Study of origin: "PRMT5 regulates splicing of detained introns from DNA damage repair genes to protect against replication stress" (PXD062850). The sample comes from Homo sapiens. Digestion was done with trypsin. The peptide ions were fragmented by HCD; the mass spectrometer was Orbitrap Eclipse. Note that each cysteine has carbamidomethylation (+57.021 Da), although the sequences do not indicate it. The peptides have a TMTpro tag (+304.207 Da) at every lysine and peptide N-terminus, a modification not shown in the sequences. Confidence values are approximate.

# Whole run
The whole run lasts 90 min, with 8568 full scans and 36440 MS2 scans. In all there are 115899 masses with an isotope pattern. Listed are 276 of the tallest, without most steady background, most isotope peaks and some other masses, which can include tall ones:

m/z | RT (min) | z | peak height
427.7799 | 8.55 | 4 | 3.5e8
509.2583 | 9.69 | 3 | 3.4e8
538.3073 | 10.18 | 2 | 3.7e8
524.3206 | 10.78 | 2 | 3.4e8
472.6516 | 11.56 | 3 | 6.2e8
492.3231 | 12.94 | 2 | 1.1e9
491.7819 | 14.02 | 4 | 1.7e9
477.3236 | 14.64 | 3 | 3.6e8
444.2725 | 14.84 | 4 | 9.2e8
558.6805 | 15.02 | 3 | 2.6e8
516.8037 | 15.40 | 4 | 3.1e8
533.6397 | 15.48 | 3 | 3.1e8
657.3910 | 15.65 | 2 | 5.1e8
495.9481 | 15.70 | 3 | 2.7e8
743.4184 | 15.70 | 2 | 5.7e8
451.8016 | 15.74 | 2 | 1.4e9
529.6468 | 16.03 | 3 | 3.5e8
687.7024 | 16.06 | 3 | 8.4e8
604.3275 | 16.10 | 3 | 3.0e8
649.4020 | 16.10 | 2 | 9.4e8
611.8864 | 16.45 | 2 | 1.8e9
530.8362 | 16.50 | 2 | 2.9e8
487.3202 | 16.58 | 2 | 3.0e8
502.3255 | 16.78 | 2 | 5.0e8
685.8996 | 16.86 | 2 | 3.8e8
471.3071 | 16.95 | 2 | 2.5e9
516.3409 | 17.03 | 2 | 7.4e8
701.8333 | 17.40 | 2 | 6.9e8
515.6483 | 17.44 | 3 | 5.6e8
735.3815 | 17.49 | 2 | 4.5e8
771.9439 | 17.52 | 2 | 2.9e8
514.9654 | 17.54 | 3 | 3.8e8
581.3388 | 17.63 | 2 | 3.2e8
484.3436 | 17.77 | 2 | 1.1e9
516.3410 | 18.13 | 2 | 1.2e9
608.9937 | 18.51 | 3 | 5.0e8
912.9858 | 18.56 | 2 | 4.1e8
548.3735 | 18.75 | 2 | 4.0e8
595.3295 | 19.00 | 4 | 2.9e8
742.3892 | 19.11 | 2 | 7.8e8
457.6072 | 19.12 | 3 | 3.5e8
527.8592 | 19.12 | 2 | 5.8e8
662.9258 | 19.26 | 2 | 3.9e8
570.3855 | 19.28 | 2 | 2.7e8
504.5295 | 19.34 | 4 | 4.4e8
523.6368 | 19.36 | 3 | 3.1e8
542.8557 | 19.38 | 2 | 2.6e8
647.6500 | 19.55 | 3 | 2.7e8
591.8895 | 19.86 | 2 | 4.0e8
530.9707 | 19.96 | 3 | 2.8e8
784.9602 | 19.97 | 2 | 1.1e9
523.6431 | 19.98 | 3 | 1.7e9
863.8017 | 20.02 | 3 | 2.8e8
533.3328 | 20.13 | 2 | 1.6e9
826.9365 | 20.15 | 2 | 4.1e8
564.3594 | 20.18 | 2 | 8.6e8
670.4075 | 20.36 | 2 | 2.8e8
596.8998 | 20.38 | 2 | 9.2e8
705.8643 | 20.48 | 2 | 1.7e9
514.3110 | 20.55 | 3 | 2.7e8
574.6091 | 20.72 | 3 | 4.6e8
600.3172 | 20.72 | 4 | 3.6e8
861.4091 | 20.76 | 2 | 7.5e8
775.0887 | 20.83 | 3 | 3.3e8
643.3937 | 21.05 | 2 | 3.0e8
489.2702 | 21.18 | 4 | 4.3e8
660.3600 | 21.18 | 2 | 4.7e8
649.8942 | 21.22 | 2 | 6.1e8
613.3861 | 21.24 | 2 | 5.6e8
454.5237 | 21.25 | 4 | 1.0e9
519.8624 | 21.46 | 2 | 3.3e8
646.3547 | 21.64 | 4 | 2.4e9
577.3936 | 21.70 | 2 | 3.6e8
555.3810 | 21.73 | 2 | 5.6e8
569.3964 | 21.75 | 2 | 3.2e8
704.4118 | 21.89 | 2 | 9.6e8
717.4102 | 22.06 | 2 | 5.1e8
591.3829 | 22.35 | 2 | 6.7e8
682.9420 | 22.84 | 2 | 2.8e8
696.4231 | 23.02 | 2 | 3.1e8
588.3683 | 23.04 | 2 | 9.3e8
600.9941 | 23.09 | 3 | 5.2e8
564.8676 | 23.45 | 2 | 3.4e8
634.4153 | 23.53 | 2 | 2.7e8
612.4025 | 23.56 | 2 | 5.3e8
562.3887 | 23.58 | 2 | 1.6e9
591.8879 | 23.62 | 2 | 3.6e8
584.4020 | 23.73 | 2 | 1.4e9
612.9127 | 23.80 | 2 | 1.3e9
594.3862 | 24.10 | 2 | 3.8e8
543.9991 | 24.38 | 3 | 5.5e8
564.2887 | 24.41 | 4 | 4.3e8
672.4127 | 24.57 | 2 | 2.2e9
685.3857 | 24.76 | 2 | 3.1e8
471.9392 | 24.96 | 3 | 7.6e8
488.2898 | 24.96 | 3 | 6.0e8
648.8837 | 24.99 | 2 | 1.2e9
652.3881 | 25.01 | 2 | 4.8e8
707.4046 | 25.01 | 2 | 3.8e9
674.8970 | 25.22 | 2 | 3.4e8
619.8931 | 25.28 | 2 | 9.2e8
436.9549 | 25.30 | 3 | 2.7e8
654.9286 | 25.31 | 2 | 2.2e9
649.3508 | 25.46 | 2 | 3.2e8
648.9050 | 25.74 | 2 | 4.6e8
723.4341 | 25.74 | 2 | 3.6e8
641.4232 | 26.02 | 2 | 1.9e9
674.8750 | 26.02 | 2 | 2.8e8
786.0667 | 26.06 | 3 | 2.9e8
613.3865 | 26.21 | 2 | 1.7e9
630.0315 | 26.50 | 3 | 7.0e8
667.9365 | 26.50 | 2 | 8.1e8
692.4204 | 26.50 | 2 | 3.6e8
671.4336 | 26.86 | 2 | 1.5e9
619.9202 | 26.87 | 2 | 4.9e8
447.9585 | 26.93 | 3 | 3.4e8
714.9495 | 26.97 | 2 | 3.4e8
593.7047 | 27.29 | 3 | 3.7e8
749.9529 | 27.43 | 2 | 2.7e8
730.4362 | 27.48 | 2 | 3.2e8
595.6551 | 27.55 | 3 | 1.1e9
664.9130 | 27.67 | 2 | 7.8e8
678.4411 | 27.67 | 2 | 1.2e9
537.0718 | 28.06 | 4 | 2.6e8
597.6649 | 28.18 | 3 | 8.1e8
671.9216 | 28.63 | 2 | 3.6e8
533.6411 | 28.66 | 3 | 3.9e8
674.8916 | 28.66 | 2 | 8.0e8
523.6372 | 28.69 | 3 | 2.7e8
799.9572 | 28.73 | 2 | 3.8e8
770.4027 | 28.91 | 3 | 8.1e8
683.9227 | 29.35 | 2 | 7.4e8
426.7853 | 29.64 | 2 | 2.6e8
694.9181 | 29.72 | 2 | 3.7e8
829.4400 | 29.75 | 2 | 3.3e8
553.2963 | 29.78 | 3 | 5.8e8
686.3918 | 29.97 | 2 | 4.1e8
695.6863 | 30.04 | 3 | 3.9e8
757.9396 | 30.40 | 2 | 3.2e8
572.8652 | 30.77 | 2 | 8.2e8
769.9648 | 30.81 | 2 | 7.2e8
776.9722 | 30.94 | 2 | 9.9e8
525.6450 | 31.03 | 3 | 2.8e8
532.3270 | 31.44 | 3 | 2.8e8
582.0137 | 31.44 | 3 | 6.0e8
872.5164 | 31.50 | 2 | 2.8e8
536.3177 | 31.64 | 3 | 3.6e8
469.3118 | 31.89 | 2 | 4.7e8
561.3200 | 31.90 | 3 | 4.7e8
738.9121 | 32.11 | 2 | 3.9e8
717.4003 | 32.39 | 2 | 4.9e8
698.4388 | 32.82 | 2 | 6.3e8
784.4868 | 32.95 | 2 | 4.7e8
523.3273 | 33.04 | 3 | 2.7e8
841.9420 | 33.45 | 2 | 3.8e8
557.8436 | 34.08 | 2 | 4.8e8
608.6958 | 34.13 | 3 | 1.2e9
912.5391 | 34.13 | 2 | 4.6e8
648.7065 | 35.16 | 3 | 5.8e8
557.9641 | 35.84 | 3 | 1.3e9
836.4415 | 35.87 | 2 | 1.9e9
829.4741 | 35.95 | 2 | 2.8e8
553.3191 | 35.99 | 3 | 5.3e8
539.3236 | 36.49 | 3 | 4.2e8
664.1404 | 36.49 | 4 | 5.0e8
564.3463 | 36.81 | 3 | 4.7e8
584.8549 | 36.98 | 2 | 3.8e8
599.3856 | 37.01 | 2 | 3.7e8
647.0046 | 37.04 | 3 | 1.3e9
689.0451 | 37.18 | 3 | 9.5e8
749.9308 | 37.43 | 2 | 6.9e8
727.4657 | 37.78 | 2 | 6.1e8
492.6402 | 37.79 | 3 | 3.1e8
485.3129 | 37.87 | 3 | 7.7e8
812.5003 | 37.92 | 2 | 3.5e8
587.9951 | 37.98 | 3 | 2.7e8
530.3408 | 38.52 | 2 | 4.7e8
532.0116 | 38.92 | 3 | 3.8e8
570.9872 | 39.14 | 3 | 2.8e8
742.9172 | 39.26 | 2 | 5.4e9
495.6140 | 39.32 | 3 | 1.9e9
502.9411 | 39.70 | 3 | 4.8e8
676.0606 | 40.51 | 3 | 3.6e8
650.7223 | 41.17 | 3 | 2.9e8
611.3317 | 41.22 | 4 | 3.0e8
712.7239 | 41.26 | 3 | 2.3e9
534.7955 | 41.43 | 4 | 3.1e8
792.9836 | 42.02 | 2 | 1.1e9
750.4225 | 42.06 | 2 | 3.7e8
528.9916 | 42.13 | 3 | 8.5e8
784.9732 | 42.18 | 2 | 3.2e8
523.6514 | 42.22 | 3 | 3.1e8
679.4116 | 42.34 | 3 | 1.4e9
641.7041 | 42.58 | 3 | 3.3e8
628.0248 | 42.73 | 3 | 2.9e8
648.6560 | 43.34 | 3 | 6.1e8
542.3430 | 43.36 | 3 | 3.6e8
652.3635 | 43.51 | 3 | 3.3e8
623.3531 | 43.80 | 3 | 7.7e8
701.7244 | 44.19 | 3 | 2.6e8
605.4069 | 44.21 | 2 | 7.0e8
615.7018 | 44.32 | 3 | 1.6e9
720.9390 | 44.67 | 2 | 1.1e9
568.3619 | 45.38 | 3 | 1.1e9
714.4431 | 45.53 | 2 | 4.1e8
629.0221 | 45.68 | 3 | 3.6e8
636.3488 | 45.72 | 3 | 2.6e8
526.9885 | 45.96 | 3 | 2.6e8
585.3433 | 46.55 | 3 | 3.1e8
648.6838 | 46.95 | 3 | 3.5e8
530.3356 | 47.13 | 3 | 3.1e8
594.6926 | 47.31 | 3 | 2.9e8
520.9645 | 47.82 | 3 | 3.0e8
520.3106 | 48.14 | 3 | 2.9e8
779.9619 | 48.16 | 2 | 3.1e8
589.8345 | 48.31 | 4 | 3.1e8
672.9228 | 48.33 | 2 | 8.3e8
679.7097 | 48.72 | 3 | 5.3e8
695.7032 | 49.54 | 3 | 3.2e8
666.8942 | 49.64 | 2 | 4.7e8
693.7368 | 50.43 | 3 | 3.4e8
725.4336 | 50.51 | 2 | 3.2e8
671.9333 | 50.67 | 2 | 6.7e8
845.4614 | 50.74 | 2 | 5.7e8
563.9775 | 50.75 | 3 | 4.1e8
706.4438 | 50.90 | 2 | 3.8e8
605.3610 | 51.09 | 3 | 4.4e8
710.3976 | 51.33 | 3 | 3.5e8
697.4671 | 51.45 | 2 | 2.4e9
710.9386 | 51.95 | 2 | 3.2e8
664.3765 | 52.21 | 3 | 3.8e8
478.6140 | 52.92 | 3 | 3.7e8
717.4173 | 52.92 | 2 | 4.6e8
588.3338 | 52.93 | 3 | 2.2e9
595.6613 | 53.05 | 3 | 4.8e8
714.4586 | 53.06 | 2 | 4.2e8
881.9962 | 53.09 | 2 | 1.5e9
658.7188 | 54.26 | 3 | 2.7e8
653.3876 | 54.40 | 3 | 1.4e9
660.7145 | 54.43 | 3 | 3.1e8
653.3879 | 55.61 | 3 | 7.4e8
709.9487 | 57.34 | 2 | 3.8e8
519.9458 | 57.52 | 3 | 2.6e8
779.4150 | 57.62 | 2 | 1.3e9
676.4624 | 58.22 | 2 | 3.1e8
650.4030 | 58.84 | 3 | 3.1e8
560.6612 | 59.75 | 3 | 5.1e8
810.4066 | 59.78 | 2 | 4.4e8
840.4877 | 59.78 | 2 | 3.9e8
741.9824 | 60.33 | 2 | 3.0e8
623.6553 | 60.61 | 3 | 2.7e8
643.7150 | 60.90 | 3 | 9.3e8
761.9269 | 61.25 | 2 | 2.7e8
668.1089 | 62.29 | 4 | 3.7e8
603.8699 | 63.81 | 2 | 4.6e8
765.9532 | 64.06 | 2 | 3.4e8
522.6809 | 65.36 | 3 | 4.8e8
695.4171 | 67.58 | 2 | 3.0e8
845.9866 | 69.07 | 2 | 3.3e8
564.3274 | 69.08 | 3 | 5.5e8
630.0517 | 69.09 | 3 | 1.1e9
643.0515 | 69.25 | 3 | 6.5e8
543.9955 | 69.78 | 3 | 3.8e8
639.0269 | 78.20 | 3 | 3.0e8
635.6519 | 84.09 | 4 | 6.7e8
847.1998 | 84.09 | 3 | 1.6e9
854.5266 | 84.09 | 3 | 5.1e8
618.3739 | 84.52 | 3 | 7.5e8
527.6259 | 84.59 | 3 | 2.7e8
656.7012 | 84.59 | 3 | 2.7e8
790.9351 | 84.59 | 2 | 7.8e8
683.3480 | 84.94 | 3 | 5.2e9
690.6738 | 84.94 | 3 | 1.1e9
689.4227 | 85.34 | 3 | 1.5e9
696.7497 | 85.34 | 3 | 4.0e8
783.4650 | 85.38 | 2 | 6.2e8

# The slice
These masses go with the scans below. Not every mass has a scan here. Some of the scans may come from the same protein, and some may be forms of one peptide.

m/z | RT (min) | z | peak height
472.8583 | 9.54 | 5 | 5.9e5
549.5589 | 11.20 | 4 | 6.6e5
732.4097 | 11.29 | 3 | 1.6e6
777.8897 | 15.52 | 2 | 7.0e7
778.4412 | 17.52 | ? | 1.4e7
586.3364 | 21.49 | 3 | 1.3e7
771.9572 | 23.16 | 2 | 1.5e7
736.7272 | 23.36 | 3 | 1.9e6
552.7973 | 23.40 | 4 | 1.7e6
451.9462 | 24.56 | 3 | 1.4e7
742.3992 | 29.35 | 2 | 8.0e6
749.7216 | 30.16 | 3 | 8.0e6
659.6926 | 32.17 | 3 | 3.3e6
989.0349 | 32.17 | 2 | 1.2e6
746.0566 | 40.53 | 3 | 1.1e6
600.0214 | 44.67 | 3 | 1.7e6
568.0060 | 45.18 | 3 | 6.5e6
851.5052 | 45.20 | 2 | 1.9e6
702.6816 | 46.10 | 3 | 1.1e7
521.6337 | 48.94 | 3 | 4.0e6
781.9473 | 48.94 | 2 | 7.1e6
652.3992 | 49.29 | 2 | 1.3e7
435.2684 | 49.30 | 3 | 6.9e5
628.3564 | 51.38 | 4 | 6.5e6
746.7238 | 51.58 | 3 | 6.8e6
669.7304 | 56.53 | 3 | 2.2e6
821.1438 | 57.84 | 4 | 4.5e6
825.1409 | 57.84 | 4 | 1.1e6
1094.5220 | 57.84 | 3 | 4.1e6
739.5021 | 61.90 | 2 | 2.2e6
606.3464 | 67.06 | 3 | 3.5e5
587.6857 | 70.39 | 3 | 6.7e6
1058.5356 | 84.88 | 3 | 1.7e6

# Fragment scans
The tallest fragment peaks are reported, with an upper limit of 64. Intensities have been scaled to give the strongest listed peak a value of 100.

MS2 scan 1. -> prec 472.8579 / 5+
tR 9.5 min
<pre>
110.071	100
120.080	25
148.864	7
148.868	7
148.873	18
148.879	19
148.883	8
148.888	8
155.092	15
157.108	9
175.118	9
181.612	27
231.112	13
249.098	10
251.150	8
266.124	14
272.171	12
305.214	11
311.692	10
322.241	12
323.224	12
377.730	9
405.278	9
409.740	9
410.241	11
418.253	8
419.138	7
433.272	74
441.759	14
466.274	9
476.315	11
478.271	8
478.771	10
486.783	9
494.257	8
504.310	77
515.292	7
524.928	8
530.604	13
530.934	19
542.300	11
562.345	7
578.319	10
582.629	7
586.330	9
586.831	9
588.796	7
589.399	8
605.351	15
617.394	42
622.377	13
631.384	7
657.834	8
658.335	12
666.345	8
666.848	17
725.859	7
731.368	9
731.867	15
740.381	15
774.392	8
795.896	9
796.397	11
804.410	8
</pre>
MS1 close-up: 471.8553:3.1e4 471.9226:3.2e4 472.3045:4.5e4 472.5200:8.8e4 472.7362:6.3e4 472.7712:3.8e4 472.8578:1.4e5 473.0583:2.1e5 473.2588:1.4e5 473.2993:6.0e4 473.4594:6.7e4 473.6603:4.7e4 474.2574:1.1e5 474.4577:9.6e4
Matched peaks: 175.12 y1+ +R; 272.17 y2+ +P; 622.38 y5+ +PPR; 311.69 y5++; 418.25 y7++ +GR; 486.78 y8++ +H; 586.33 y10++ +AQ; 666.35 y11++ +C; 433.27 b1+ +Q; 504.31 b2+ +A; 617.39 b3+ +L; 377.73 b4++ +H; 441.76 b5++ +Q; 515.29 b6++ +F; 157.11 y1-H2O+; 605.35 y5-NH3+; 409.74 y7-NH3++; 478.27 y8-NH3++; 542.30 y9-NH3++; 657.83 y11-NH3++; 731.37 y12-NH3++; 405.28 a1+; 476.32 a2+; 589.40 a3+; 251.15 int(LH); 266.12 int(HQ); 110.07 Imm-H; 120.08 Imm-F; 305.21 intact tag; 478.77 y8-NH3++ 13C; 586.83 y10++ 13C; 658.34 y11-NH3++ 13C; 731.87 y12-NH3++ 13C
Top hit: QALHQFCAQHGRPPRPR
Confidence in the match: 0.99
Source protein: Ubiquitin-like modifier-activating enzyme 1 (UBA1, P22314)

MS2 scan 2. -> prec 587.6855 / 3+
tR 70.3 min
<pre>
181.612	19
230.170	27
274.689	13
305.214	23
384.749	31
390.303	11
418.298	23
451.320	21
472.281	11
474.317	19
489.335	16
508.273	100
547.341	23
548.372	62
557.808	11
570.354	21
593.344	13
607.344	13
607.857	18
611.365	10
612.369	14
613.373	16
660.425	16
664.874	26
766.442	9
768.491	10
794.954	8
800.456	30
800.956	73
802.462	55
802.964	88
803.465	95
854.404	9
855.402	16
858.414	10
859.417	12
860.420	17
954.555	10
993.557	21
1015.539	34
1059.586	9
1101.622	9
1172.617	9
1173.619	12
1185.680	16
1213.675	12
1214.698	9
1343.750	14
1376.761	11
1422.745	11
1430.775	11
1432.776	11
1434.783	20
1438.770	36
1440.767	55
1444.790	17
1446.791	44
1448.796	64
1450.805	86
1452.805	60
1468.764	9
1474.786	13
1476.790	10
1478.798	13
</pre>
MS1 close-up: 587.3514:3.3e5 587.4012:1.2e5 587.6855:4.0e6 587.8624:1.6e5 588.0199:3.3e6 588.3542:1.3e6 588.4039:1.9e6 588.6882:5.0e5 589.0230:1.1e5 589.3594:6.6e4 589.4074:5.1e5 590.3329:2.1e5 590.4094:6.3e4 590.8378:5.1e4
Matched peaks: no assignments
Top hit: unidentified

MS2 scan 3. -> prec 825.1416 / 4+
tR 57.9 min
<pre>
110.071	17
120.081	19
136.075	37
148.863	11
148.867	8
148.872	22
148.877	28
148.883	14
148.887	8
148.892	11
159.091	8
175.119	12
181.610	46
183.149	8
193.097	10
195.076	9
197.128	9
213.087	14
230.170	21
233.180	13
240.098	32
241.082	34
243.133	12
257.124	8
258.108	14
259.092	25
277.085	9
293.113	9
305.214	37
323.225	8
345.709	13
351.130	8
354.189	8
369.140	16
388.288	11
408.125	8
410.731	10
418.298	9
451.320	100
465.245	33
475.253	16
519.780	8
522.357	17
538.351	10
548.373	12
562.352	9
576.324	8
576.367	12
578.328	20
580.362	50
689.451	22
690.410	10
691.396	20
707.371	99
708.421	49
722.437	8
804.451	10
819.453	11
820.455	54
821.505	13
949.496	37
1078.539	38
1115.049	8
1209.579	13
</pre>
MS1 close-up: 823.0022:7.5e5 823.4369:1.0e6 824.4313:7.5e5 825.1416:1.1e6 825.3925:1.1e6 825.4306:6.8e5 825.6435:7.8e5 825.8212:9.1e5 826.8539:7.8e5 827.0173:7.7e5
Matched peaks: 451.32 y1+ +K; 580.36 y2+ +E; 708.42 y3+ +Q; 821.51 y4+ +I; 465.25 b1+ +C; 578.33 b2+ +L; 707.37 b3+ +E; 820.46 b4+ +L; 949.50 b5+ +E; 1078.54 b6+ +E; 1209.58 b7+ +M; 562.35 y2-H2O+; 690.41 y3-H2O+; 691.40 y3-NH3+; 345.71 y3-H2O++; 240.10 int(EQ-H2O); 241.08 int(EE-H2O); 243.13 int(LE); 257.12 int(QQ); 258.11 int(EQ); 259.09 int(EE); 277.09 int(M[Oxidation]E); 293.11 int(YE); 408.13 int(EMM[Oxidation]); 136.08 Imm-Y; 305.21 intact tag
Top hit: CLELEEMM[Oxidation]EEQGYEEQQIQEK
Confidence in the match: 0.95
Source protein: Serine/arginine repetitive matrix protein 2 (SRRM2, Q9UQ35)

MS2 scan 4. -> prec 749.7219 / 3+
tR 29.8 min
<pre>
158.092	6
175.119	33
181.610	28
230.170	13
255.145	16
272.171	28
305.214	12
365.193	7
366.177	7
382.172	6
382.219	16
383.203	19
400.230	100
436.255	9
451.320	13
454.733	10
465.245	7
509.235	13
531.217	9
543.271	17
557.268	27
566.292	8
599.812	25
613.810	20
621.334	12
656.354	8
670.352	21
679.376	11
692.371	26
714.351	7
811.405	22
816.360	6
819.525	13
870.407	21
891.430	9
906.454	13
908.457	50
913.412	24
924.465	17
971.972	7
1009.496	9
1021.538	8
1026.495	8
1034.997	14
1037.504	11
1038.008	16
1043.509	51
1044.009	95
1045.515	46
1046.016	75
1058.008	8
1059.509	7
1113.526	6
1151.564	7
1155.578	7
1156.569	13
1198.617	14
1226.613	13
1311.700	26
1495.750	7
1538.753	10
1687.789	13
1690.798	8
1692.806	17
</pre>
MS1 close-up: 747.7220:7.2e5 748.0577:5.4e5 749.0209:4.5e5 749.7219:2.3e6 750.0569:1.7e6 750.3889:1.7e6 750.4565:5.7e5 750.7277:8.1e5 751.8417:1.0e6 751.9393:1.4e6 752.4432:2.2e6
Matched peaks: no assignments
Top hit: unidentified

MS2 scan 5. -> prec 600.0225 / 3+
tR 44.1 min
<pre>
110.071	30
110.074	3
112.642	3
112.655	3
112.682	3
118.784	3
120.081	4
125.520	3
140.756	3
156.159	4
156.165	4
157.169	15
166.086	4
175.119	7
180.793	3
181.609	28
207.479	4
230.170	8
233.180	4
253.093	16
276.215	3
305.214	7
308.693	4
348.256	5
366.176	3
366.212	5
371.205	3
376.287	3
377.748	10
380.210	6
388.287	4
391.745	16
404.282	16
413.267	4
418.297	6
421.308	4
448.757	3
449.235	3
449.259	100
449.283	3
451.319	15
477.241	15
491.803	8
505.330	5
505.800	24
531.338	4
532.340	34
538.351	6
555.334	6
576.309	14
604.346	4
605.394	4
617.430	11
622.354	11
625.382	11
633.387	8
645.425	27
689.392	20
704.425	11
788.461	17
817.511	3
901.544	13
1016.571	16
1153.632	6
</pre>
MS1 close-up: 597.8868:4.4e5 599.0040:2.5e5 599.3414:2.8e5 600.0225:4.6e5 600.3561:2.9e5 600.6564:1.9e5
Matched peaks: no assignments
Top hit: unidentified

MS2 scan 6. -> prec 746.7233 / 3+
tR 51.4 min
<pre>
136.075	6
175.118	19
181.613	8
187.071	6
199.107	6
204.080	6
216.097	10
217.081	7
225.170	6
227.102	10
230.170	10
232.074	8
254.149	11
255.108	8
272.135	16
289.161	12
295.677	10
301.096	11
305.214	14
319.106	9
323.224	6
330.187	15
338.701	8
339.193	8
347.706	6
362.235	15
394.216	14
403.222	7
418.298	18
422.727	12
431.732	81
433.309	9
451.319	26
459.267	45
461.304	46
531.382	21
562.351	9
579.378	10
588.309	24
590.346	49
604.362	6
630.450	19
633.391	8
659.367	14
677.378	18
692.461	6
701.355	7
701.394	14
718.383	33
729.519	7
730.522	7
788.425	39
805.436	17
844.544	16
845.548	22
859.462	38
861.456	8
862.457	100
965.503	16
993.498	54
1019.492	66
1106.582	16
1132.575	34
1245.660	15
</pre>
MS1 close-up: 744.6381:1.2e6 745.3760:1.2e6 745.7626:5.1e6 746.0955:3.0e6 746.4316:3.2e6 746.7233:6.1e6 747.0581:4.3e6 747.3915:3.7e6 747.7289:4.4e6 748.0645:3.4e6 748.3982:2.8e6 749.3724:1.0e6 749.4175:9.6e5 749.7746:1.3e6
Matched peaks: 175.12 y1+ +R; 289.16 y2+ +N; 459.27 y4+ +GI; 588.31 y5+ +E; 701.39 y6+ +I; 788.43 y7+ +S; 859.46 y8+ +A; 1019.49 y9+ +C; 1132.58 y10+ +L; 1245.66 y11+ +L; 362.24 b1+ +G; 461.30 b2+ +V; 590.35 b3+ +E; 677.38 b4+ +S; 805.44 b5+ +Q; 862.46 b6+ +G; 993.50 b7+ +M; 1106.58 b8+ +L; 272.14 y2-NH3+; 659.37 b4-H2O+; 433.31 a2+; 562.35 a3+; 965.50 a7+; 187.07 int(EG); 204.08 int(CA-CO); 216.10 int(SQ); 217.08 int(ES); 232.07 int(CA); 301.10 int(CAS-H2O); 319.11 int(CAS); 305.21 intact tag
Top hit: GVESQGMLLCASIEGINR
Confidence in the match: 0.99
Source protein: Tyrosine--tRNA ligase, cytoplasmic (YARS1, P54577)
Likely interfering peptide: LLVVDPETDEQLQK (3+, m/z 745.76): 451.32 y1+; 531.38 b2+; 579.38 y2+; 630.45 b3+; 692.46 y3+; 729.52 b4+; 844.54 b5+

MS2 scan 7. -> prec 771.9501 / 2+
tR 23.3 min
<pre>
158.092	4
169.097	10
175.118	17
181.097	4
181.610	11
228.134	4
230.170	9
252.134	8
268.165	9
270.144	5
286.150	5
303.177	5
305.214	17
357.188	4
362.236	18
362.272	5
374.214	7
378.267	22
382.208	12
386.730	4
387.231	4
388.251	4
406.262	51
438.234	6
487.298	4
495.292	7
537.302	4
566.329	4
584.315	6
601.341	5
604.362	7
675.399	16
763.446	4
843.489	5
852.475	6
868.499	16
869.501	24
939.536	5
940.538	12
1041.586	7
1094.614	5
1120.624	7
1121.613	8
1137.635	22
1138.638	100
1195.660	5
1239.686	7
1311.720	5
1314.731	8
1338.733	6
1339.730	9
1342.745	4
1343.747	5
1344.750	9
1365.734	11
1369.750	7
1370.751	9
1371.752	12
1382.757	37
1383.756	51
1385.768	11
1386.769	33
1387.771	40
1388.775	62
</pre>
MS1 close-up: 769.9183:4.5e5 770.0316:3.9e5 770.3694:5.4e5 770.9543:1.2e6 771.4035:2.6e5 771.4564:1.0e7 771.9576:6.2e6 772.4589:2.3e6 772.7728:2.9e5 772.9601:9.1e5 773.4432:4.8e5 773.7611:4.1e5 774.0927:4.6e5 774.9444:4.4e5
Matched peaks: 175.12 y1+ +R; 303.18 y3+ +GA; 374.21 y4+ +A; 487.30 y5+ +L; 601.34 y6+ +N; 868.50 y9+ +PAV; 939.54 y10+ +A; 1137.64 y12+ +PT; 406.26 b1+ +T; 604.36 b3+ +PT; 675.40 b4+ +A; 843.49 b6+ +PA; 158.09 y1-NH3+; 286.15 y3-NH3+; 357.19 y4-NH3+; 584.32 y6-NH3+; 378.27 a1+; 252.13 int(PTA-H2O); 268.17 int(PAV); 270.14 int(PTA); 382.21 int(PAVN); 438.23 int(PTAPA); 495.29 int(PAVNL); 537.30 int(PTAPAV); 566.33 int(PAVNLA); 305.21 intact tag
Top hit: TPTAPAVNLAGAR
Confidence in the match: 0.99
Source protein: Serine/arginine repetitive matrix protein 2 (SRRM2, Q9UQ35)

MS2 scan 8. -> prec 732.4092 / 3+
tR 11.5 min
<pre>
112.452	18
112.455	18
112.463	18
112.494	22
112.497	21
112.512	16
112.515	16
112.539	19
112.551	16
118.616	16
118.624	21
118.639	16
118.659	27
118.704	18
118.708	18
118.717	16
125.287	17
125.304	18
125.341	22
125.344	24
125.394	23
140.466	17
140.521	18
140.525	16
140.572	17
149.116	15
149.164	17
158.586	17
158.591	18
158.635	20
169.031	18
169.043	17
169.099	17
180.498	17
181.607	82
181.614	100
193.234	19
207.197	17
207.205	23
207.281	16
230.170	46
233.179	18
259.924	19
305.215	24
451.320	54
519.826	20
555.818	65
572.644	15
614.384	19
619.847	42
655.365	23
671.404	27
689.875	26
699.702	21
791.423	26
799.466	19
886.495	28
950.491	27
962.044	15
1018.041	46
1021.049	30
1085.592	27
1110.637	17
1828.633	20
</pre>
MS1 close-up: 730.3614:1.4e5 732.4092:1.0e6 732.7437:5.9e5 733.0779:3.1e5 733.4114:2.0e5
Matched peaks: 451.32 y1+ +K; 614.38 y2+ +Y; 671.40 y3+ +G; 799.47 y4+ +Q; 886.50 y5+ +S; 1085.59 y7+ +QA; 1110.64 b4+; 555.82 b4++; 619.85 b5++ +Q; 655.37 b6++ +A; 791.42 b9++ +SQG; 689.88 b7-H2O++; 305.22 intact tag
Top hit: KEEDQASQGYK
Confidence in the match: 0.99
Source protein: Rho GTPase-activating protein 35 (ARHGAP35, Q9NRY4)

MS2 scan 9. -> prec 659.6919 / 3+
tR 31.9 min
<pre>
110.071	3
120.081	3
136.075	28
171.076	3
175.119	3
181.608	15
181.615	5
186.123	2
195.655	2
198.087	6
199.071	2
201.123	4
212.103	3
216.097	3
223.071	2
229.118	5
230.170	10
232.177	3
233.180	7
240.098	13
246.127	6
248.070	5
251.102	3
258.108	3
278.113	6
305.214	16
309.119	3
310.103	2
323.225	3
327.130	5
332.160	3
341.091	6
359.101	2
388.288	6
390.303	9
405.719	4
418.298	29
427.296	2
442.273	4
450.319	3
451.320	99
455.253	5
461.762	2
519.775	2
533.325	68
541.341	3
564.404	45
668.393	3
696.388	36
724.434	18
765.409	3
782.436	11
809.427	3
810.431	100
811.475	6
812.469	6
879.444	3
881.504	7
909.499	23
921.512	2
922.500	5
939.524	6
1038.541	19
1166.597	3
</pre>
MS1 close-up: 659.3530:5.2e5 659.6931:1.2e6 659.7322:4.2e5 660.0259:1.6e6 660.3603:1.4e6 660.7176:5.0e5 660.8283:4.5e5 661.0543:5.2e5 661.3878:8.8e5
Matched peaks: 451.32 y1+ +K; 564.40 y2+ +I; 724.43 y3+ +C; 939.52 y5+ +QS; 418.30 b1+ +I; 533.33 b2+ +D; 696.39 b3+ +Y; 810.43 b4+ +N; 909.50 b5+ +V; 1038.54 b6+ +E; 1166.60 b7+ +Q; 921.51 y5-H2O+; 922.50 y5-NH3+; 390.30 a1+; 668.39 a3+; 782.44 a4+; 881.50 a5+; 198.09 int(QS-H2O); 201.12 int(VE-CO); 216.10 int(QS); 229.12 int(VE); 240.10 int(EQ-H2O); 248.07 int(SC); 258.11 int(EQ); 278.11 int(YN); 136.08 Imm-Y; 305.21 intact tag
Top hit: IDYNVEQSCIK
Confidence in the match: 0.99
Source protein: Syntaxin-16 (STX16, O14662)

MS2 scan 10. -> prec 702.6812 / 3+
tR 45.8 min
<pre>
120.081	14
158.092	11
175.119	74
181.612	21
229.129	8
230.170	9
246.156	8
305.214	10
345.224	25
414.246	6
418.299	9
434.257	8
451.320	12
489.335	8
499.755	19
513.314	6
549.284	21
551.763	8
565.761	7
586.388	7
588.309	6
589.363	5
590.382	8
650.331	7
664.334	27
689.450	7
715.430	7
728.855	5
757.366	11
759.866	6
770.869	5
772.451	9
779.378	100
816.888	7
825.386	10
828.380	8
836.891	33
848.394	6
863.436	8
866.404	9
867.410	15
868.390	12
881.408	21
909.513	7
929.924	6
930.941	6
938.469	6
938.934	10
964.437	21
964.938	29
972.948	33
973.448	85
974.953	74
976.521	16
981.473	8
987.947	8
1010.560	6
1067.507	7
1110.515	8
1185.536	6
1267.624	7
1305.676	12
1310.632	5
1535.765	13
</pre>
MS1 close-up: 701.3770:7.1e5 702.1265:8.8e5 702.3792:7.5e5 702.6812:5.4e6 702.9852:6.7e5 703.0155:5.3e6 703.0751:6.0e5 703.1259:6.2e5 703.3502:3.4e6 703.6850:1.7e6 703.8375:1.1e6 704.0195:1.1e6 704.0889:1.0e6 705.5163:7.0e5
Matched peaks: 175.12 y1+ +R; 246.16 y2+ +A; 345.22 y3+ +V; 588.31 y5+ +NE; 863.44 y7+ +FQ; 976.52 y8+ +I; 664.33 y11++ +SLE[Cation:Na]; 728.86 y12++ +E; 836.89 y14++ +DT; 434.26 b1+ +E; 549.28 b2+ +D; 650.33 b3+ +T; 779.38 b4+ +E; 866.40 b5+ +S; 158.09 y1-NH3+; 229.13 y2-NH3+; 1110.52 y9-NH3+; 1310.63 y11-NH3+; 770.87 y13-NH3++; 828.38 y14-NH3++; 848.39 b5-H2O+; 120.08 Imm-F; 305.21 intact tag
Top hit: EDTESLEIFQNEVAR plus a sodium ion in place of a proton (+21.982 Da), site not determined
Confidence in the match: 0.90
Source protein: Endoplasmic reticulum resident protein 44 (ERP44, Q9BS26)

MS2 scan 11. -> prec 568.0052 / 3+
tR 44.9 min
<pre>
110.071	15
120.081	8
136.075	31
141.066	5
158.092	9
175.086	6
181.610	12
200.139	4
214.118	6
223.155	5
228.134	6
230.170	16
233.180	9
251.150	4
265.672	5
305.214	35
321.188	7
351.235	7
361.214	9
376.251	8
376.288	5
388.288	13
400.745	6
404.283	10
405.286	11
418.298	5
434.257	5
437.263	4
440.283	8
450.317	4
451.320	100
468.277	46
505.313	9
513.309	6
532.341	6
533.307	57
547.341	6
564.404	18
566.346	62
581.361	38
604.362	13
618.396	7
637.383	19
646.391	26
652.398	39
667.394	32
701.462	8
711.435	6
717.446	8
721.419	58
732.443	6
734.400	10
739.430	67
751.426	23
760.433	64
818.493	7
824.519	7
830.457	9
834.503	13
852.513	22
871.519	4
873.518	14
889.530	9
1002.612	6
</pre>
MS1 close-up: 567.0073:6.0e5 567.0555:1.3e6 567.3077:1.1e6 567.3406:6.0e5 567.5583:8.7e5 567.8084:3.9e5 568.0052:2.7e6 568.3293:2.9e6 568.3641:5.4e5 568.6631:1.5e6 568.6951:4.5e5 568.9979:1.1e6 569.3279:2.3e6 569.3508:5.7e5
Matched peaks: 451.32 y1+ +K; 566.35 y2+ +D; 637.38 y3+ +A; 751.43 y4+ +N; 468.28 b1+ +Y; 581.36 b2+ +I; 652.40 b3+ +A; 739.43 b4+ +S; 852.51 b5+ +L; 734.40 y4-NH3+; 721.42 b4-H2O+; 834.50 b5-H2O+; 440.28 a1+; 711.44 a4+; 824.52 a5+; 214.12 int(VN); 136.08 Imm-Y; 305.21 intact tag
Top hit: YIASLVNADK
Confidence in the match: 0.99
Source protein: Vacuolar protein sorting-associated protein 33B (VPS33B, Q9H267)
Likely interfering peptide: ELGITALHIK (3+, m/z 568.36): 547.34 b2+; 564.40 y2+; 604.36 b3+; 701.46 y3+; 717.45 b4+; 818.49 b5+; 889.53 b6+; 1002.61 b7+

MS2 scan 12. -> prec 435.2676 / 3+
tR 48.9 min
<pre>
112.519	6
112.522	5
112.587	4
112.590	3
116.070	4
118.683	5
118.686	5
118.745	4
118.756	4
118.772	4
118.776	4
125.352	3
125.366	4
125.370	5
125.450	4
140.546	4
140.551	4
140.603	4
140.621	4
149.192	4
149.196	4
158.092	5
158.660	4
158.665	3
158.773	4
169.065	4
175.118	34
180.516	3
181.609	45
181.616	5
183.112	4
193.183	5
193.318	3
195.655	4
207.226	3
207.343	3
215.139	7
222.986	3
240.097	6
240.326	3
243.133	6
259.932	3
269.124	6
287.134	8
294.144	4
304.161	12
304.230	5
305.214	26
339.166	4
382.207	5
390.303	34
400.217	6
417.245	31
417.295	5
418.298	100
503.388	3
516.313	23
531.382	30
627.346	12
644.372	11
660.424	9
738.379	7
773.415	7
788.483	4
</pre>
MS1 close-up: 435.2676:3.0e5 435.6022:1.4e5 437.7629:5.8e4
Matched peaks: 175.12 y1+ +R; 304.16 y2+ +E; 417.25 y3+ +L; 516.31 y4+ +V; 644.37 y5+ +Q; 773.42 y6+ +E; 418.30 b1+ +I; 531.38 b2+ +I; 660.42 b3+ +E; 788.48 b4+ +Q; 158.09 y1-NH3+; 287.13 y2-NH3+; 400.22 y3-NH3+; 627.35 y5-NH3+; 390.30 a1+; 503.39 a2+; 215.14 int(IE-CO); 243.13 int(IE); 305.21 intact tag
Top hit: IIEQVLER
Confidence in the match: 0.99
Source protein: Vacuolar protein sorting-associated protein 33B (VPS33B, Q9H267)

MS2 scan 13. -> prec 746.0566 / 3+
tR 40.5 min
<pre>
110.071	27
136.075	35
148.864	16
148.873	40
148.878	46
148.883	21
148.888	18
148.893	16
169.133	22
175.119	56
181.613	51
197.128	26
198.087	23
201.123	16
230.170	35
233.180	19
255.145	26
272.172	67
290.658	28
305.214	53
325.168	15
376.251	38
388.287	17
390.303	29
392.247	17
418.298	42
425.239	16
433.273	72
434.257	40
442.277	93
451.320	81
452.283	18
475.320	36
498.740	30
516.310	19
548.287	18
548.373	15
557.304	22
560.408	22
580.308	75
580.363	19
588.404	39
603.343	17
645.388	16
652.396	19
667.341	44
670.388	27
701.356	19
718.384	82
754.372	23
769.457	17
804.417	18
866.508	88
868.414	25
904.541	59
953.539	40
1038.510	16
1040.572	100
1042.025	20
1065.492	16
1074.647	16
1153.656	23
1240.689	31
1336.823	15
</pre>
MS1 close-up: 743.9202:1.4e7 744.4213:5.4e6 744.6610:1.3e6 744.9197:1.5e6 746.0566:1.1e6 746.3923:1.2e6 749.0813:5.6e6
Matched peaks: 175.12 y1+ +R; 272.17 y2+ +P; 442.28 y4+ +AV; 557.30 y5+ +D; 670.39 y6+ +L; 769.46 y7+ +V; 866.51 y8+ +P; 953.54 y9+ +S; 1040.57 y10+ +S; 1153.66 y11+ +I; 1240.69 y12+ +S; 376.25 b1+ +A; 433.27 b2+ +G; 580.31 b3+ +M[Oxidation]; 667.34 b4+ +S; 754.37 b5+ +S; 868.41 b6+ +N; 255.15 y2-NH3+; 516.31 b3-CH4SO+; 603.34 b4-CH4SO+; 804.42 b6-CH4SO+; 1065.49 b8-H2O+; 169.13 int(PV-CO); 197.13 int(PV); 201.12 int(SI); 425.24 int(PVLD); 305.21 intact tag
Top hit: AGM[Oxidation]SSNQSISSPVLDAVPR
Confidence in the match: 0.99
Source protein: Serine/arginine repetitive matrix protein 2 (SRRM2, Q9UQ35)

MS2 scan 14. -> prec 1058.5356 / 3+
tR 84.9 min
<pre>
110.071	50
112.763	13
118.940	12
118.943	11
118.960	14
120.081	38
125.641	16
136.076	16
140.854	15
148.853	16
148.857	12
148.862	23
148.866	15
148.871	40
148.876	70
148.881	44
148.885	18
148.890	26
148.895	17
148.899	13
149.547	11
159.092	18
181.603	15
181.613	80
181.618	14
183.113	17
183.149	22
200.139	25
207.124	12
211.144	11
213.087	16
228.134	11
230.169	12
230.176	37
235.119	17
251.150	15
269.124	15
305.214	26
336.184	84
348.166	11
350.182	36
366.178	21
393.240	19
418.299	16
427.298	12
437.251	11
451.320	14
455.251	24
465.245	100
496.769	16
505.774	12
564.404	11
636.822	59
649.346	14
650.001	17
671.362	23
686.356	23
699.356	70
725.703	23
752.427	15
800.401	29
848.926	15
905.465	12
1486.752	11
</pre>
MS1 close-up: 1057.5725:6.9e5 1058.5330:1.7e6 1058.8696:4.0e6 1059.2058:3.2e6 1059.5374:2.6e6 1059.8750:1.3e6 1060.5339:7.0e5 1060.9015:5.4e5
Matched peaks: 465.25 b1+ +C; 699.36 b3+ +PH; 350.18 b3++; 455.25 b5++ +PL; 505.77 b6++ +T; 636.82 b8++ +FD; 686.36 b9++ +V; 800.40 b11++ +NN; 848.93 b12++ +P; 905.47 b13++ +L; 496.77 b6-H2O++; 437.25 a1+; 671.36 a3+; 366.18 int(HLD); 110.07 Imm-H; 120.08 Imm-F; 136.08 Imm-Y; 305.21 intact tag
Top hit: CPHPLTFDVNNPLHLDYVMAAANLF
Confidence in the match: 0.85
Source protein: Ubiquitin-like modifier-activating enzyme 1 (UBA1, P22314)

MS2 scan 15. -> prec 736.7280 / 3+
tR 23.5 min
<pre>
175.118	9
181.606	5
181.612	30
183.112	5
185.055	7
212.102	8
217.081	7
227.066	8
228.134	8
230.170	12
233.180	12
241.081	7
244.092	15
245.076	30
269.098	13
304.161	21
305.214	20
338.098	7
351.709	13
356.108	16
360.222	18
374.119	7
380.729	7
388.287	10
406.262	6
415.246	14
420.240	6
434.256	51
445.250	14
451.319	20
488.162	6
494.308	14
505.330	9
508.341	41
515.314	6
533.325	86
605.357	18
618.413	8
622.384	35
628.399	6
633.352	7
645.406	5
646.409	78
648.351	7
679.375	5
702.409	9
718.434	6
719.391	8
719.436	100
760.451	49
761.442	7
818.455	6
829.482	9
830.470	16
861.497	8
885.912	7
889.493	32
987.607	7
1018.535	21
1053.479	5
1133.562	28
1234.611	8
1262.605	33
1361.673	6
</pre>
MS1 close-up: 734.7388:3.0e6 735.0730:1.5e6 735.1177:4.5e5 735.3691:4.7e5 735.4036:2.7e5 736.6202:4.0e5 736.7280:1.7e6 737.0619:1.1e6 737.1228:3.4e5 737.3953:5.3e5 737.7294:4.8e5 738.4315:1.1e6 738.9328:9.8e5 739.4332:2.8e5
Matched peaks: 451.32 y1+ +K; 508.34 y2+ +G; 622.38 y3+ +N; 719.44 y4+ +P; 360.22 y4++; 434.26 b1+ +E; 533.33 b2+ +V; 646.41 b3+ +L; 760.45 b4+ +N; 889.49 b5+ +E; 1018.54 b6+ +E; 1133.56 b7+ +D; 1262.61 b8+ +E; 1361.67 b9+ +V; 605.36 y3-NH3+; 702.41 y4-NH3+; 351.71 y4-NH3++; 830.47 y5-NH3+; 515.31 b2-H2O+; 628.40 b3-H2O+; 406.26 a1+; 505.33 a2+; 618.41 a3+; 861.50 a5+; 1234.61 a8+; 212.10 int(PN); 217.08 int(ED-CO); 227.07 int(ED-H2O); 228.13 int(LN); 244.09 int(NE); 245.08 int(ED); 356.11 int(EED-H2O); 374.12 int(EED); 488.16 int(NEED); 305.21 intact tag
Top hit: EVLNEEDEVQPNGK
Confidence in the match: 0.99
Source protein: Fatty acid CoA ligase Acsl3 (ACSL3, O95573)

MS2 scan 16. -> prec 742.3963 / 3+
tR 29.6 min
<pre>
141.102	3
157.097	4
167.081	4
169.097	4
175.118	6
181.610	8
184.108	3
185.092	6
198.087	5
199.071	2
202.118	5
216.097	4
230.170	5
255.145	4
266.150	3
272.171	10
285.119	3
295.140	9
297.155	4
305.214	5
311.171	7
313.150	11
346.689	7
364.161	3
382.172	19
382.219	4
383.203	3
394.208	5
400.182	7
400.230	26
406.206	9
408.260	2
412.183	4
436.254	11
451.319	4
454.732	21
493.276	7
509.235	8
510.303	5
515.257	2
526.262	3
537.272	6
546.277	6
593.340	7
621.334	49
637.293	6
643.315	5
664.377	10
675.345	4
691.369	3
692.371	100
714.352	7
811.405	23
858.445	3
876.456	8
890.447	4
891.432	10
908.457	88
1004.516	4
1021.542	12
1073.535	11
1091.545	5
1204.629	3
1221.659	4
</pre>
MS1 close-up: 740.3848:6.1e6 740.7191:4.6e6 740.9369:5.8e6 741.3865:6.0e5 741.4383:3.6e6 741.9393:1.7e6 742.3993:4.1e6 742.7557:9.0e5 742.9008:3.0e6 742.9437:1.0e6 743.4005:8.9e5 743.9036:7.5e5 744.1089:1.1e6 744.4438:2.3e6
Matched peaks: 175.12 y1+ +R; 272.17 y2+ +P; 400.23 y3+ +Q; 515.26 y4+ +D; 643.32 y5+ +Q; 714.35 y6+ +A; 811.41 y7+ +P; 406.21 y7++; 908.46 y8+ +P; 454.73 y8++; 1021.54 y9+ +L; 1221.66 y11+ +SL; 436.25 b1+ +M; 493.28 b2+ +G; 621.33 b3+ +Q; 692.37 b4+ +A; 876.46 b6+ +PS; 1004.52 b7+ +Q; 1091.55 b8+ +S; 1204.63 b9+ +L; 255.15 y2-NH3+; 382.22 y3-H2O+; 383.20 y3-NH3+; 890.45 y8-H2O+; 891.43 y8-NH3+; 675.35 b4-NH3+; 858.45 b6-H2O+; 1073.54 b8-H2O+; 408.26 a1+; 593.34 a3+; 664.38 a4+; 141.10 int(AP-CO); 157.10 int(PS-CO); 167.08 int(PS-H2O); 169.10 int(AP); 185.09 int(PS); 198.09 int(SQ-H2O); 216.10 int(SQ); 266.15 int(PPA); 295.14 int(PSQ-H2O); 297.16 int(QAP); 313.15 int(PSQ); 394.21 int(PPAQ); 400.18 int(PSQS); 412.18 int(PAQD); 509.24 int(PPAQD); 637.29 int(PPAQDQ); 305.21 intact tag
Top hit: MGQAPSQSLLPPAQDQPR
Confidence in the match: 0.99
Source protein: Serine/arginine repetitive matrix protein 2 (SRRM2, Q9UQ35)

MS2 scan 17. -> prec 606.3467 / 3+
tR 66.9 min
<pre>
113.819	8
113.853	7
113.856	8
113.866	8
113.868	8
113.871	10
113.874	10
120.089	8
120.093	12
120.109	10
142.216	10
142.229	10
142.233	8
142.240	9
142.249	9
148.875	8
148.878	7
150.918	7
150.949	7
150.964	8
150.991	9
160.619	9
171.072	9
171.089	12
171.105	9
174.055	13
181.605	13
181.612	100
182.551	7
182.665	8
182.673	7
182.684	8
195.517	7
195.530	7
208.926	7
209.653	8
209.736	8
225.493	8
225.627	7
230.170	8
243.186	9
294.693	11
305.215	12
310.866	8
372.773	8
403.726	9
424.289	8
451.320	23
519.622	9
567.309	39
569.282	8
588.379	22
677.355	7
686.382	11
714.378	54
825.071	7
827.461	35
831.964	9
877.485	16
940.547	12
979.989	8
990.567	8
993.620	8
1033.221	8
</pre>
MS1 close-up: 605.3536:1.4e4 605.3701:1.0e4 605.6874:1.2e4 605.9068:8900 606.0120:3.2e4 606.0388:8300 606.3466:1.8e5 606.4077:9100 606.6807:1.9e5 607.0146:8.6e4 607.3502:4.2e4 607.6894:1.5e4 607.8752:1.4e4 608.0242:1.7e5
Matched peaks: 451.32 y1+ +K; 588.38 y2+ +H; 294.69 y2++; 403.73 y3++ +W[Dioxidation]; 877.49 y4+ +A; 990.57 y5+ +L; 567.31 b2+ +FD; 714.38 b3+ +F; 827.46 b4+ +L; 940.55 b5+ +L; 424.29 a1+; 686.38 a3+; 305.22 intact tag
Top hit: FDFLLAW[Dioxidation]HK
Confidence in the match: 0.90
Source protein: Ribonuclease P protein subunit p40 (RPP40, O75818)

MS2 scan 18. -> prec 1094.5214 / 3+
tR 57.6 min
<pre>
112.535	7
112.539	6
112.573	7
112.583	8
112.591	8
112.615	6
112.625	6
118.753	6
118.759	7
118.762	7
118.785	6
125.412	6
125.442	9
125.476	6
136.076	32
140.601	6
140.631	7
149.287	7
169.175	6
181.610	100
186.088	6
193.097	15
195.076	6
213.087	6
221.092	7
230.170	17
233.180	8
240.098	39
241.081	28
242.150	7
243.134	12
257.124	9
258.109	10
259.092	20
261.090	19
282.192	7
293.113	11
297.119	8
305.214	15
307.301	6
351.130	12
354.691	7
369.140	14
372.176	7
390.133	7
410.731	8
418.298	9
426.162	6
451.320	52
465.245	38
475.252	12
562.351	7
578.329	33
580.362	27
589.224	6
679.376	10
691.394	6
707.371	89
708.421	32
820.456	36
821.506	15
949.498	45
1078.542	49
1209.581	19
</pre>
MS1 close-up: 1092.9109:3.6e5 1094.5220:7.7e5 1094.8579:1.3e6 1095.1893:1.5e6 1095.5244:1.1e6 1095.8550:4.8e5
Against scan 3, the neutral mass is about 15.99 Da lighter. The peaks in common include that scan's b4+, b5+, b6+, b7+, y1+, y2+, y3+ and y4+.
Matched peaks: 451.32 y1+ +K; 580.36 y2+ +E; 708.42 y3+ +Q; 821.51 y4+ +I; 465.25 b1+ +C; 578.33 b2+ +L; 707.37 b3+ +E; 820.46 b4+ +L; 949.50 b5+ +E; 1078.54 b6+ +E; 1209.58 b7+ +M; 562.35 y2-H2O+; 691.39 y3-NH3+; 679.38 a3+; 186.09 int(QG); 193.10 int(GY-CO); 221.09 int(GY); 240.10 int(EQ-H2O); 241.08 int(EE-H2O); 242.15 int(QI); 243.13 int(LE); 257.12 int(QQ); 258.11 int(EQ); 259.09 int(EE); 261.09 int(EM); 293.11 int(YE); 372.18 int(ELE); 390.13 int(EEM); 136.08 Imm-Y; 305.21 intact tag
Top hit: CLELEEMMEEQGYEEQQIQEK
Confidence in the match: 0.99
Source protein: Serine/arginine repetitive matrix protein 2 (SRRM2, Q9UQ35)

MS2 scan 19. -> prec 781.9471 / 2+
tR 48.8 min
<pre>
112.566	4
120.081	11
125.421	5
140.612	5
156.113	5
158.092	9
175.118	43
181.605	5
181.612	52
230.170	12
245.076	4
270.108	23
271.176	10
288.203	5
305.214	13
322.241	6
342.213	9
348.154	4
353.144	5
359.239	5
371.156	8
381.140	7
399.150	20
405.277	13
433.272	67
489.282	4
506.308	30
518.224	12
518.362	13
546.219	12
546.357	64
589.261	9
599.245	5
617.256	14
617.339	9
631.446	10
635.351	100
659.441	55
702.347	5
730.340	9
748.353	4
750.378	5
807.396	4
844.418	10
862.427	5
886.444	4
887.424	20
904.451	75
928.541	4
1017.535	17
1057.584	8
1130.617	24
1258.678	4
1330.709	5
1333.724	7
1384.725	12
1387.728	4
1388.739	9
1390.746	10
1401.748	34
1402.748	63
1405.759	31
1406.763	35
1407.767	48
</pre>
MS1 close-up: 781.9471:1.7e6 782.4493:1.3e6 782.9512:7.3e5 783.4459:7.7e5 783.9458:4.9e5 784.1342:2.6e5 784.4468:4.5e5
Matched peaks: 175.12 y1+ +R; 288.20 y2+ +L; 359.24 y3+ +A; 506.31 y4+ +F; 635.35 y5+ +E; 750.38 y6+ +D; 807.40 y7+ +G; 904.45 y8+ +P; 1017.54 y9+ +I; 1130.62 y10+ +L; 433.27 b1+ +Q; 546.36 b2+ +L; 659.44 b3+ +I; 928.54 b6+ +PGD; 1057.58 b7+ +E; 158.09 y1-NH3+; 271.18 y2-NH3+; 342.21 y3-NH3+; 489.28 y4-NH3+; 617.34 y5-H2O+; 886.44 y8-H2O+; 887.42 y8-NH3+; 405.28 a1+; 518.36 a2+; 631.45 a3+; 245.08 int(DE); 270.11 int(PGD); 348.15 int(EFA); 399.15 int(PGDE); 546.22 int(PGDEF); 617.26 int(PGDEFA); 120.08 Imm-F; 305.21 intact tag
Top hit: QLIPGDEFALR
Confidence in the match: 0.99
Source protein: Insulin gene enhancer protein ISL-1 (ISL1, P61371)

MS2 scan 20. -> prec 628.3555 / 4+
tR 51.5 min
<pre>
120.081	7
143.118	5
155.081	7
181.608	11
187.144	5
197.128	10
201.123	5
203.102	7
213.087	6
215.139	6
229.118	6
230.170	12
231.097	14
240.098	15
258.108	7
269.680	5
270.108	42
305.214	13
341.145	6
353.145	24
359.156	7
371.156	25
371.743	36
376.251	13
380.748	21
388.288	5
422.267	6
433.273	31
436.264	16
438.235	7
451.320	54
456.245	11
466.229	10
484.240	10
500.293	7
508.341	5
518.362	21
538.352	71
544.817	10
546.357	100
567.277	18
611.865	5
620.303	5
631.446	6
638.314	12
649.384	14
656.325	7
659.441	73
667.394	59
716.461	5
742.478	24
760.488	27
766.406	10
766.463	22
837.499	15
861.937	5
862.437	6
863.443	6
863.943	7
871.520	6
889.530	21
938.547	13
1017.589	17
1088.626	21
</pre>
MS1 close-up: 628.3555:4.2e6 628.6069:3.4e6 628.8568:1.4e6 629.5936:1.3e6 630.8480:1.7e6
Matched peaks: 451.32 y1+ +K; 538.35 y2+ +S; 269.68 y2++; 667.39 y3+ +E; 766.46 y4+ +V; 837.50 y5+ +A; 938.55 y6+ +T; 376.25 b1+ +A; 433.27 b2+ +G; 546.36 b3+ +L; 659.44 b4+ +L; 760.49 b5+ +T; 889.53 b6+ +E; 1017.59 b7+ +Q; 1088.63 b8+ +A; 649.38 y3-H2O+; 742.48 b5-H2O+; 871.52 b6-H2O+; 518.36 a3+; 631.45 a4+; 155.08 int(PG); 187.14 int(LT-CO); 197.13 int(LT-H2O); 201.12 int(VE-CO); 203.10 int(TE-CO); 213.09 int(TE-H2O); 215.14 int(LT); 229.12 int(VE); 231.10 int(TE); 240.10 int(EQ-H2O); 258.11 int(EQ); 270.11 int(PGD); 341.15 int(APGD); 359.16 int(TEQ); 371.16 int(PGDT); 484.24 int(PGDTL); 305.21 intact tag
Top hit: AGLLTEQAPGDTLTAVESK selected as M+1
Confidence in the match: 0.99
Source protein: Vacuolar protein sorting-associated protein 33B (VPS33B, Q9H267)

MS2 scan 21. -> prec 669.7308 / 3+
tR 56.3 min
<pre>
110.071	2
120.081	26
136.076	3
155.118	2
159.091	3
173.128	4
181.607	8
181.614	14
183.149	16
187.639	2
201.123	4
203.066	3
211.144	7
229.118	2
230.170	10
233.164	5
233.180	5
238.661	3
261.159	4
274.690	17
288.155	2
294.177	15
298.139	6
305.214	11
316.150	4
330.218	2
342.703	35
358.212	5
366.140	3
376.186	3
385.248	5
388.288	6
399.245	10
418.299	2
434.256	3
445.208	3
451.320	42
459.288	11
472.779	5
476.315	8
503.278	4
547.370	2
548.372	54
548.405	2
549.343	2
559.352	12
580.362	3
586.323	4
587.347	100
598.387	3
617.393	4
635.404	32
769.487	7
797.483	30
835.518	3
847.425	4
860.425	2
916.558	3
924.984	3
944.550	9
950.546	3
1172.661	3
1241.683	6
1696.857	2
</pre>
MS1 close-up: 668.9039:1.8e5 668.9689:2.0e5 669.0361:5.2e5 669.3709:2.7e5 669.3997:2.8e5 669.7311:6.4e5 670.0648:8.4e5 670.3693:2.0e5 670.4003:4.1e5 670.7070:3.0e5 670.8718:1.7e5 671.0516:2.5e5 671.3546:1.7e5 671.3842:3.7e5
Matched peaks: 451.32 y1+ +K; 548.37 y2+ +P; 274.69 y2++; 635.40 y3+ +S; 835.52 y5+ +SI; 950.55 y6+ +D; 459.29 b2+ +PG; 587.35 b3+ +Q; 797.48 b5+ +PL; 944.55 b6+ +F; 1172.66 b8+ +LD; 617.39 y3-H2O+; 1241.68 b9-H2O+; 559.35 a3+; 769.49 a5+; 916.56 a6+; 173.13 int(SI-CO); 183.15 int(PL-CO); 201.12 int(SI); 203.07 int(DS); 211.14 int(PL); 229.12 int(LD); 233.16 int(LF-CO); 261.16 int(LF); 288.16 int(SIS); 298.14 int(LDS-H2O); 316.15 int(LDS); 358.21 int(PLF); 376.19 int(FLD); 586.32 int(PLFLD); 120.08 Imm-F; 305.21 intact tag
Top hit: PGQPLFLDSISPK
Confidence in the match: 0.99
Source protein: Zinc finger protein 800 (ZNF800, Q2TB10)

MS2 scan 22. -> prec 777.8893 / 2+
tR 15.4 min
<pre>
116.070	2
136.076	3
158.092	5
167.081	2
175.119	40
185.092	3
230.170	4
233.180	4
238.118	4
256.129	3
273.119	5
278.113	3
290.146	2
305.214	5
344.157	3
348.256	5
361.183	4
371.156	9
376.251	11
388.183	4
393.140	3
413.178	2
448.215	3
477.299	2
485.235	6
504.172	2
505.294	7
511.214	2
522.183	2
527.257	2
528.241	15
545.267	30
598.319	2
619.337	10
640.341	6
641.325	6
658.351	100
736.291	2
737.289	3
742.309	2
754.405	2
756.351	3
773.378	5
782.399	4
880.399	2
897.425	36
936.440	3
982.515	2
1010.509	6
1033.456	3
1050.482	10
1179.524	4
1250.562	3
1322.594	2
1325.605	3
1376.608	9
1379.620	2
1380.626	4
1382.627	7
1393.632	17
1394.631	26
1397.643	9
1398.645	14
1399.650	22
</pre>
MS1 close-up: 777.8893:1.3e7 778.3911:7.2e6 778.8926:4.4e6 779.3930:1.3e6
Matched peaks: 175.12 y1+ +R; 290.15 y2+ +D; 361.18 y3+ +A; 448.22 y4+ +S; 545.27 y5+ +P; 658.35 y6+ +I; 773.38 y7+ +D; 936.44 y8+ +Y; 1050.48 y9+ +N; 1179.52 y10+ +E; 376.25 b1+ +A; 505.29 b2+ +E; 619.34 b3+ +N; 782.40 b4+ +Y; 897.43 b5+ +D; 1010.51 b6+ +I; 158.09 y1-NH3+; 273.12 y2-NH3+; 344.16 y3-NH3+; 527.26 y5-H2O+; 528.24 y5-NH3+; 640.34 y6-H2O+; 641.33 y6-NH3+; 756.35 y7-NH3+; 1033.46 y9-NH3+; 880.40 b5-NH3+; 348.26 a1+; 477.30 a2+; 754.41 a4+; 982.52 a6+; 167.08 int(PS-H2O); 185.09 int(PS); 238.12 int(PSA-H2O); 256.13 int(PSA); 278.11 int(NY); 371.16 int(PSAD); 393.14 int(NYD); 522.18 int(ENYD); 136.08 Imm-Y; 305.21 intact tag
Top hit: AENYDIPSADR
Confidence in the match: 0.99
Source protein: Ubiquitin-like modifier-activating enzyme 1 (UBA1, P22314)

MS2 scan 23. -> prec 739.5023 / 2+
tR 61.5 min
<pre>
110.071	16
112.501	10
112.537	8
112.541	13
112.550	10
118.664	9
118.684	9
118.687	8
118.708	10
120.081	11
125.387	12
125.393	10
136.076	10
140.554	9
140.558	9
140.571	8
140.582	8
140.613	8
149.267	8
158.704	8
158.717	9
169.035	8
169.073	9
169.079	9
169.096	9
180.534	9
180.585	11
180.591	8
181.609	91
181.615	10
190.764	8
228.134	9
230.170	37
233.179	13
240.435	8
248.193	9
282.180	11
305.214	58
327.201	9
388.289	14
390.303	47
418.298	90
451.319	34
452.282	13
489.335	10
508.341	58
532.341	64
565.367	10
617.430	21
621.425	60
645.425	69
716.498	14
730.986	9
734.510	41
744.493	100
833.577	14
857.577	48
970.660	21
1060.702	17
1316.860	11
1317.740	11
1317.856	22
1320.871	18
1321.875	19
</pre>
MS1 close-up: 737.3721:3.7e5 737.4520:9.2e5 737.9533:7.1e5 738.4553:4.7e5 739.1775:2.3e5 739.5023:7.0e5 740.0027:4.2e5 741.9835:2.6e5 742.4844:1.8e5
Matched peaks: 451.32 y1+ +K; 508.34 y2+ +G; 621.43 y3+ +L; 734.51 y4+ +I; 833.58 y5+ +V; 1060.70 y7+ +NL; 418.30 b1+ +I; 532.34 b2+ +N; 645.43 b3+ +L; 744.49 b4+ +V; 857.58 b5+ +I; 970.66 b6+ +L; 716.50 y4-H2O+; 390.30 a1+; 617.43 a3+; 730.99 parent-NH3++; 228.13 int(NL); 327.20 int(NLV); 305.21 intact tag
Top hit: INLVILGK
Confidence in the match: 0.99
Source protein: Rho GTPase-activating protein 35 (ARHGAP35, Q9NRY4)

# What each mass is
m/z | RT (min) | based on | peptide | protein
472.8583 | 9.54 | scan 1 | QALHQFCAQHGRPPRPR | UBA1
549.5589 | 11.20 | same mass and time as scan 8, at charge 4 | KEEDQASQGYK | ARHGAP35
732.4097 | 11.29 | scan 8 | KEEDQASQGYK | ARHGAP35
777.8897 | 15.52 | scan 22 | AENYDIPSADR | UBA1
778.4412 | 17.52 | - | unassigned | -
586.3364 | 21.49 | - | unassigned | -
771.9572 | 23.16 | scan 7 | TPTAPAVNLAGAR | SRRM2
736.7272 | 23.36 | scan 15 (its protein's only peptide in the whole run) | EVLNEEDEVQPNGK | ACSL3 (rests on one peptide)
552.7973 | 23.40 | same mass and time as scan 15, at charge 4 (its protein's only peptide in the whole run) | EVLNEEDEVQPNGK | ACSL3 (rests on one peptide)
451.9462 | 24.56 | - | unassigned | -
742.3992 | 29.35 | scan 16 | MGQAPSQSLLPPAQDQPR | SRRM2
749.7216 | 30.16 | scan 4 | unassigned | -
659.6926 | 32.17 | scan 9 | IDYNVEQSCIK | STX16
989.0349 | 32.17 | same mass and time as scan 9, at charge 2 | IDYNVEQSCIK | STX16
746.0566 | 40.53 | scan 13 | AGM[Oxidation]SSNQSISSPVLDAVPR | SRRM2
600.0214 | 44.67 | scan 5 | unassigned | -
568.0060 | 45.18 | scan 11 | YIASLVNADK | VPS33B
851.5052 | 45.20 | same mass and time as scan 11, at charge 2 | YIASLVNADK | VPS33B
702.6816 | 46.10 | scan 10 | EDTESLEIFQNEVAR + a sodium ion in place of a proton (+21.982 Da) (site open) | ERP44
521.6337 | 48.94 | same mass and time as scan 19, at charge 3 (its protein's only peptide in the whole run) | QLIPGDEFALR | ISL1 (rests on one peptide)
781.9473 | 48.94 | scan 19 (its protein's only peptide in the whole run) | QLIPGDEFALR | ISL1 (rests on one peptide)
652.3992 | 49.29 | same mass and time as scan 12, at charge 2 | IIEQVLER | VPS33B
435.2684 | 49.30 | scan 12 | IIEQVLER | VPS33B
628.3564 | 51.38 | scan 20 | AGLLTEQAPGDTLTAVESK selected as M+1 | VPS33B
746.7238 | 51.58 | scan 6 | GVESQGMLLCASIEGINR | YARS1
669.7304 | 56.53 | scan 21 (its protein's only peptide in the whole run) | PGQPLFLDSISPK | ZNF800 (rests on one peptide)
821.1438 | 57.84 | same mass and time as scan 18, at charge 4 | CLELEEMMEEQGYEEQQIQEK | SRRM2
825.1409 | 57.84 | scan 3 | CLELEEMM[Oxidation]EEQGYEEQQIQEK | SRRM2
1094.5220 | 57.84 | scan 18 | CLELEEMMEEQGYEEQQIQEK | SRRM2
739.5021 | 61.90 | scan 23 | INLVILGK | ARHGAP35
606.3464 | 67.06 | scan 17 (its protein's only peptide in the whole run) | FDFLLAW[Dioxidation]HK | RPP40 (rests on one peptide)
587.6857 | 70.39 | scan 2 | unassigned | -
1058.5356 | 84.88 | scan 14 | CPHPLTFDVNNPLHLDYVMAAANLF | UBA1

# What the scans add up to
- Scans 1, 14 and 22: 3 peptides of Ubiquitin-like modifier-activating enzyme 1 (UBA1, P22314). These scans cover residues 334-350, 748-772 and 870-880 of its 1058 residues.
- Scans 3, 7, 13, 16 and 18: 4 peptides of Serine/arginine repetitive matrix protein 2 (SRRM2, Q9UQ35). These scans cover residues 70-90, 1394-1412, 2289-2301 and 2431-2448 of its 2752 residues.
- Scans 8 and 23: 2 peptides of Rho GTPase-activating protein 35 (ARHGAP35, Q9NRY4). These scans cover residues 598-605 and 1189-1199 of its 1499 residues.
- Scans 11, 12 and 20: 3 peptides of Vacuolar protein sorting-associated protein 33B (VPS33B, Q9H267). These scans cover residues 94-103, 440-458 and 524-531 of its 617 residues.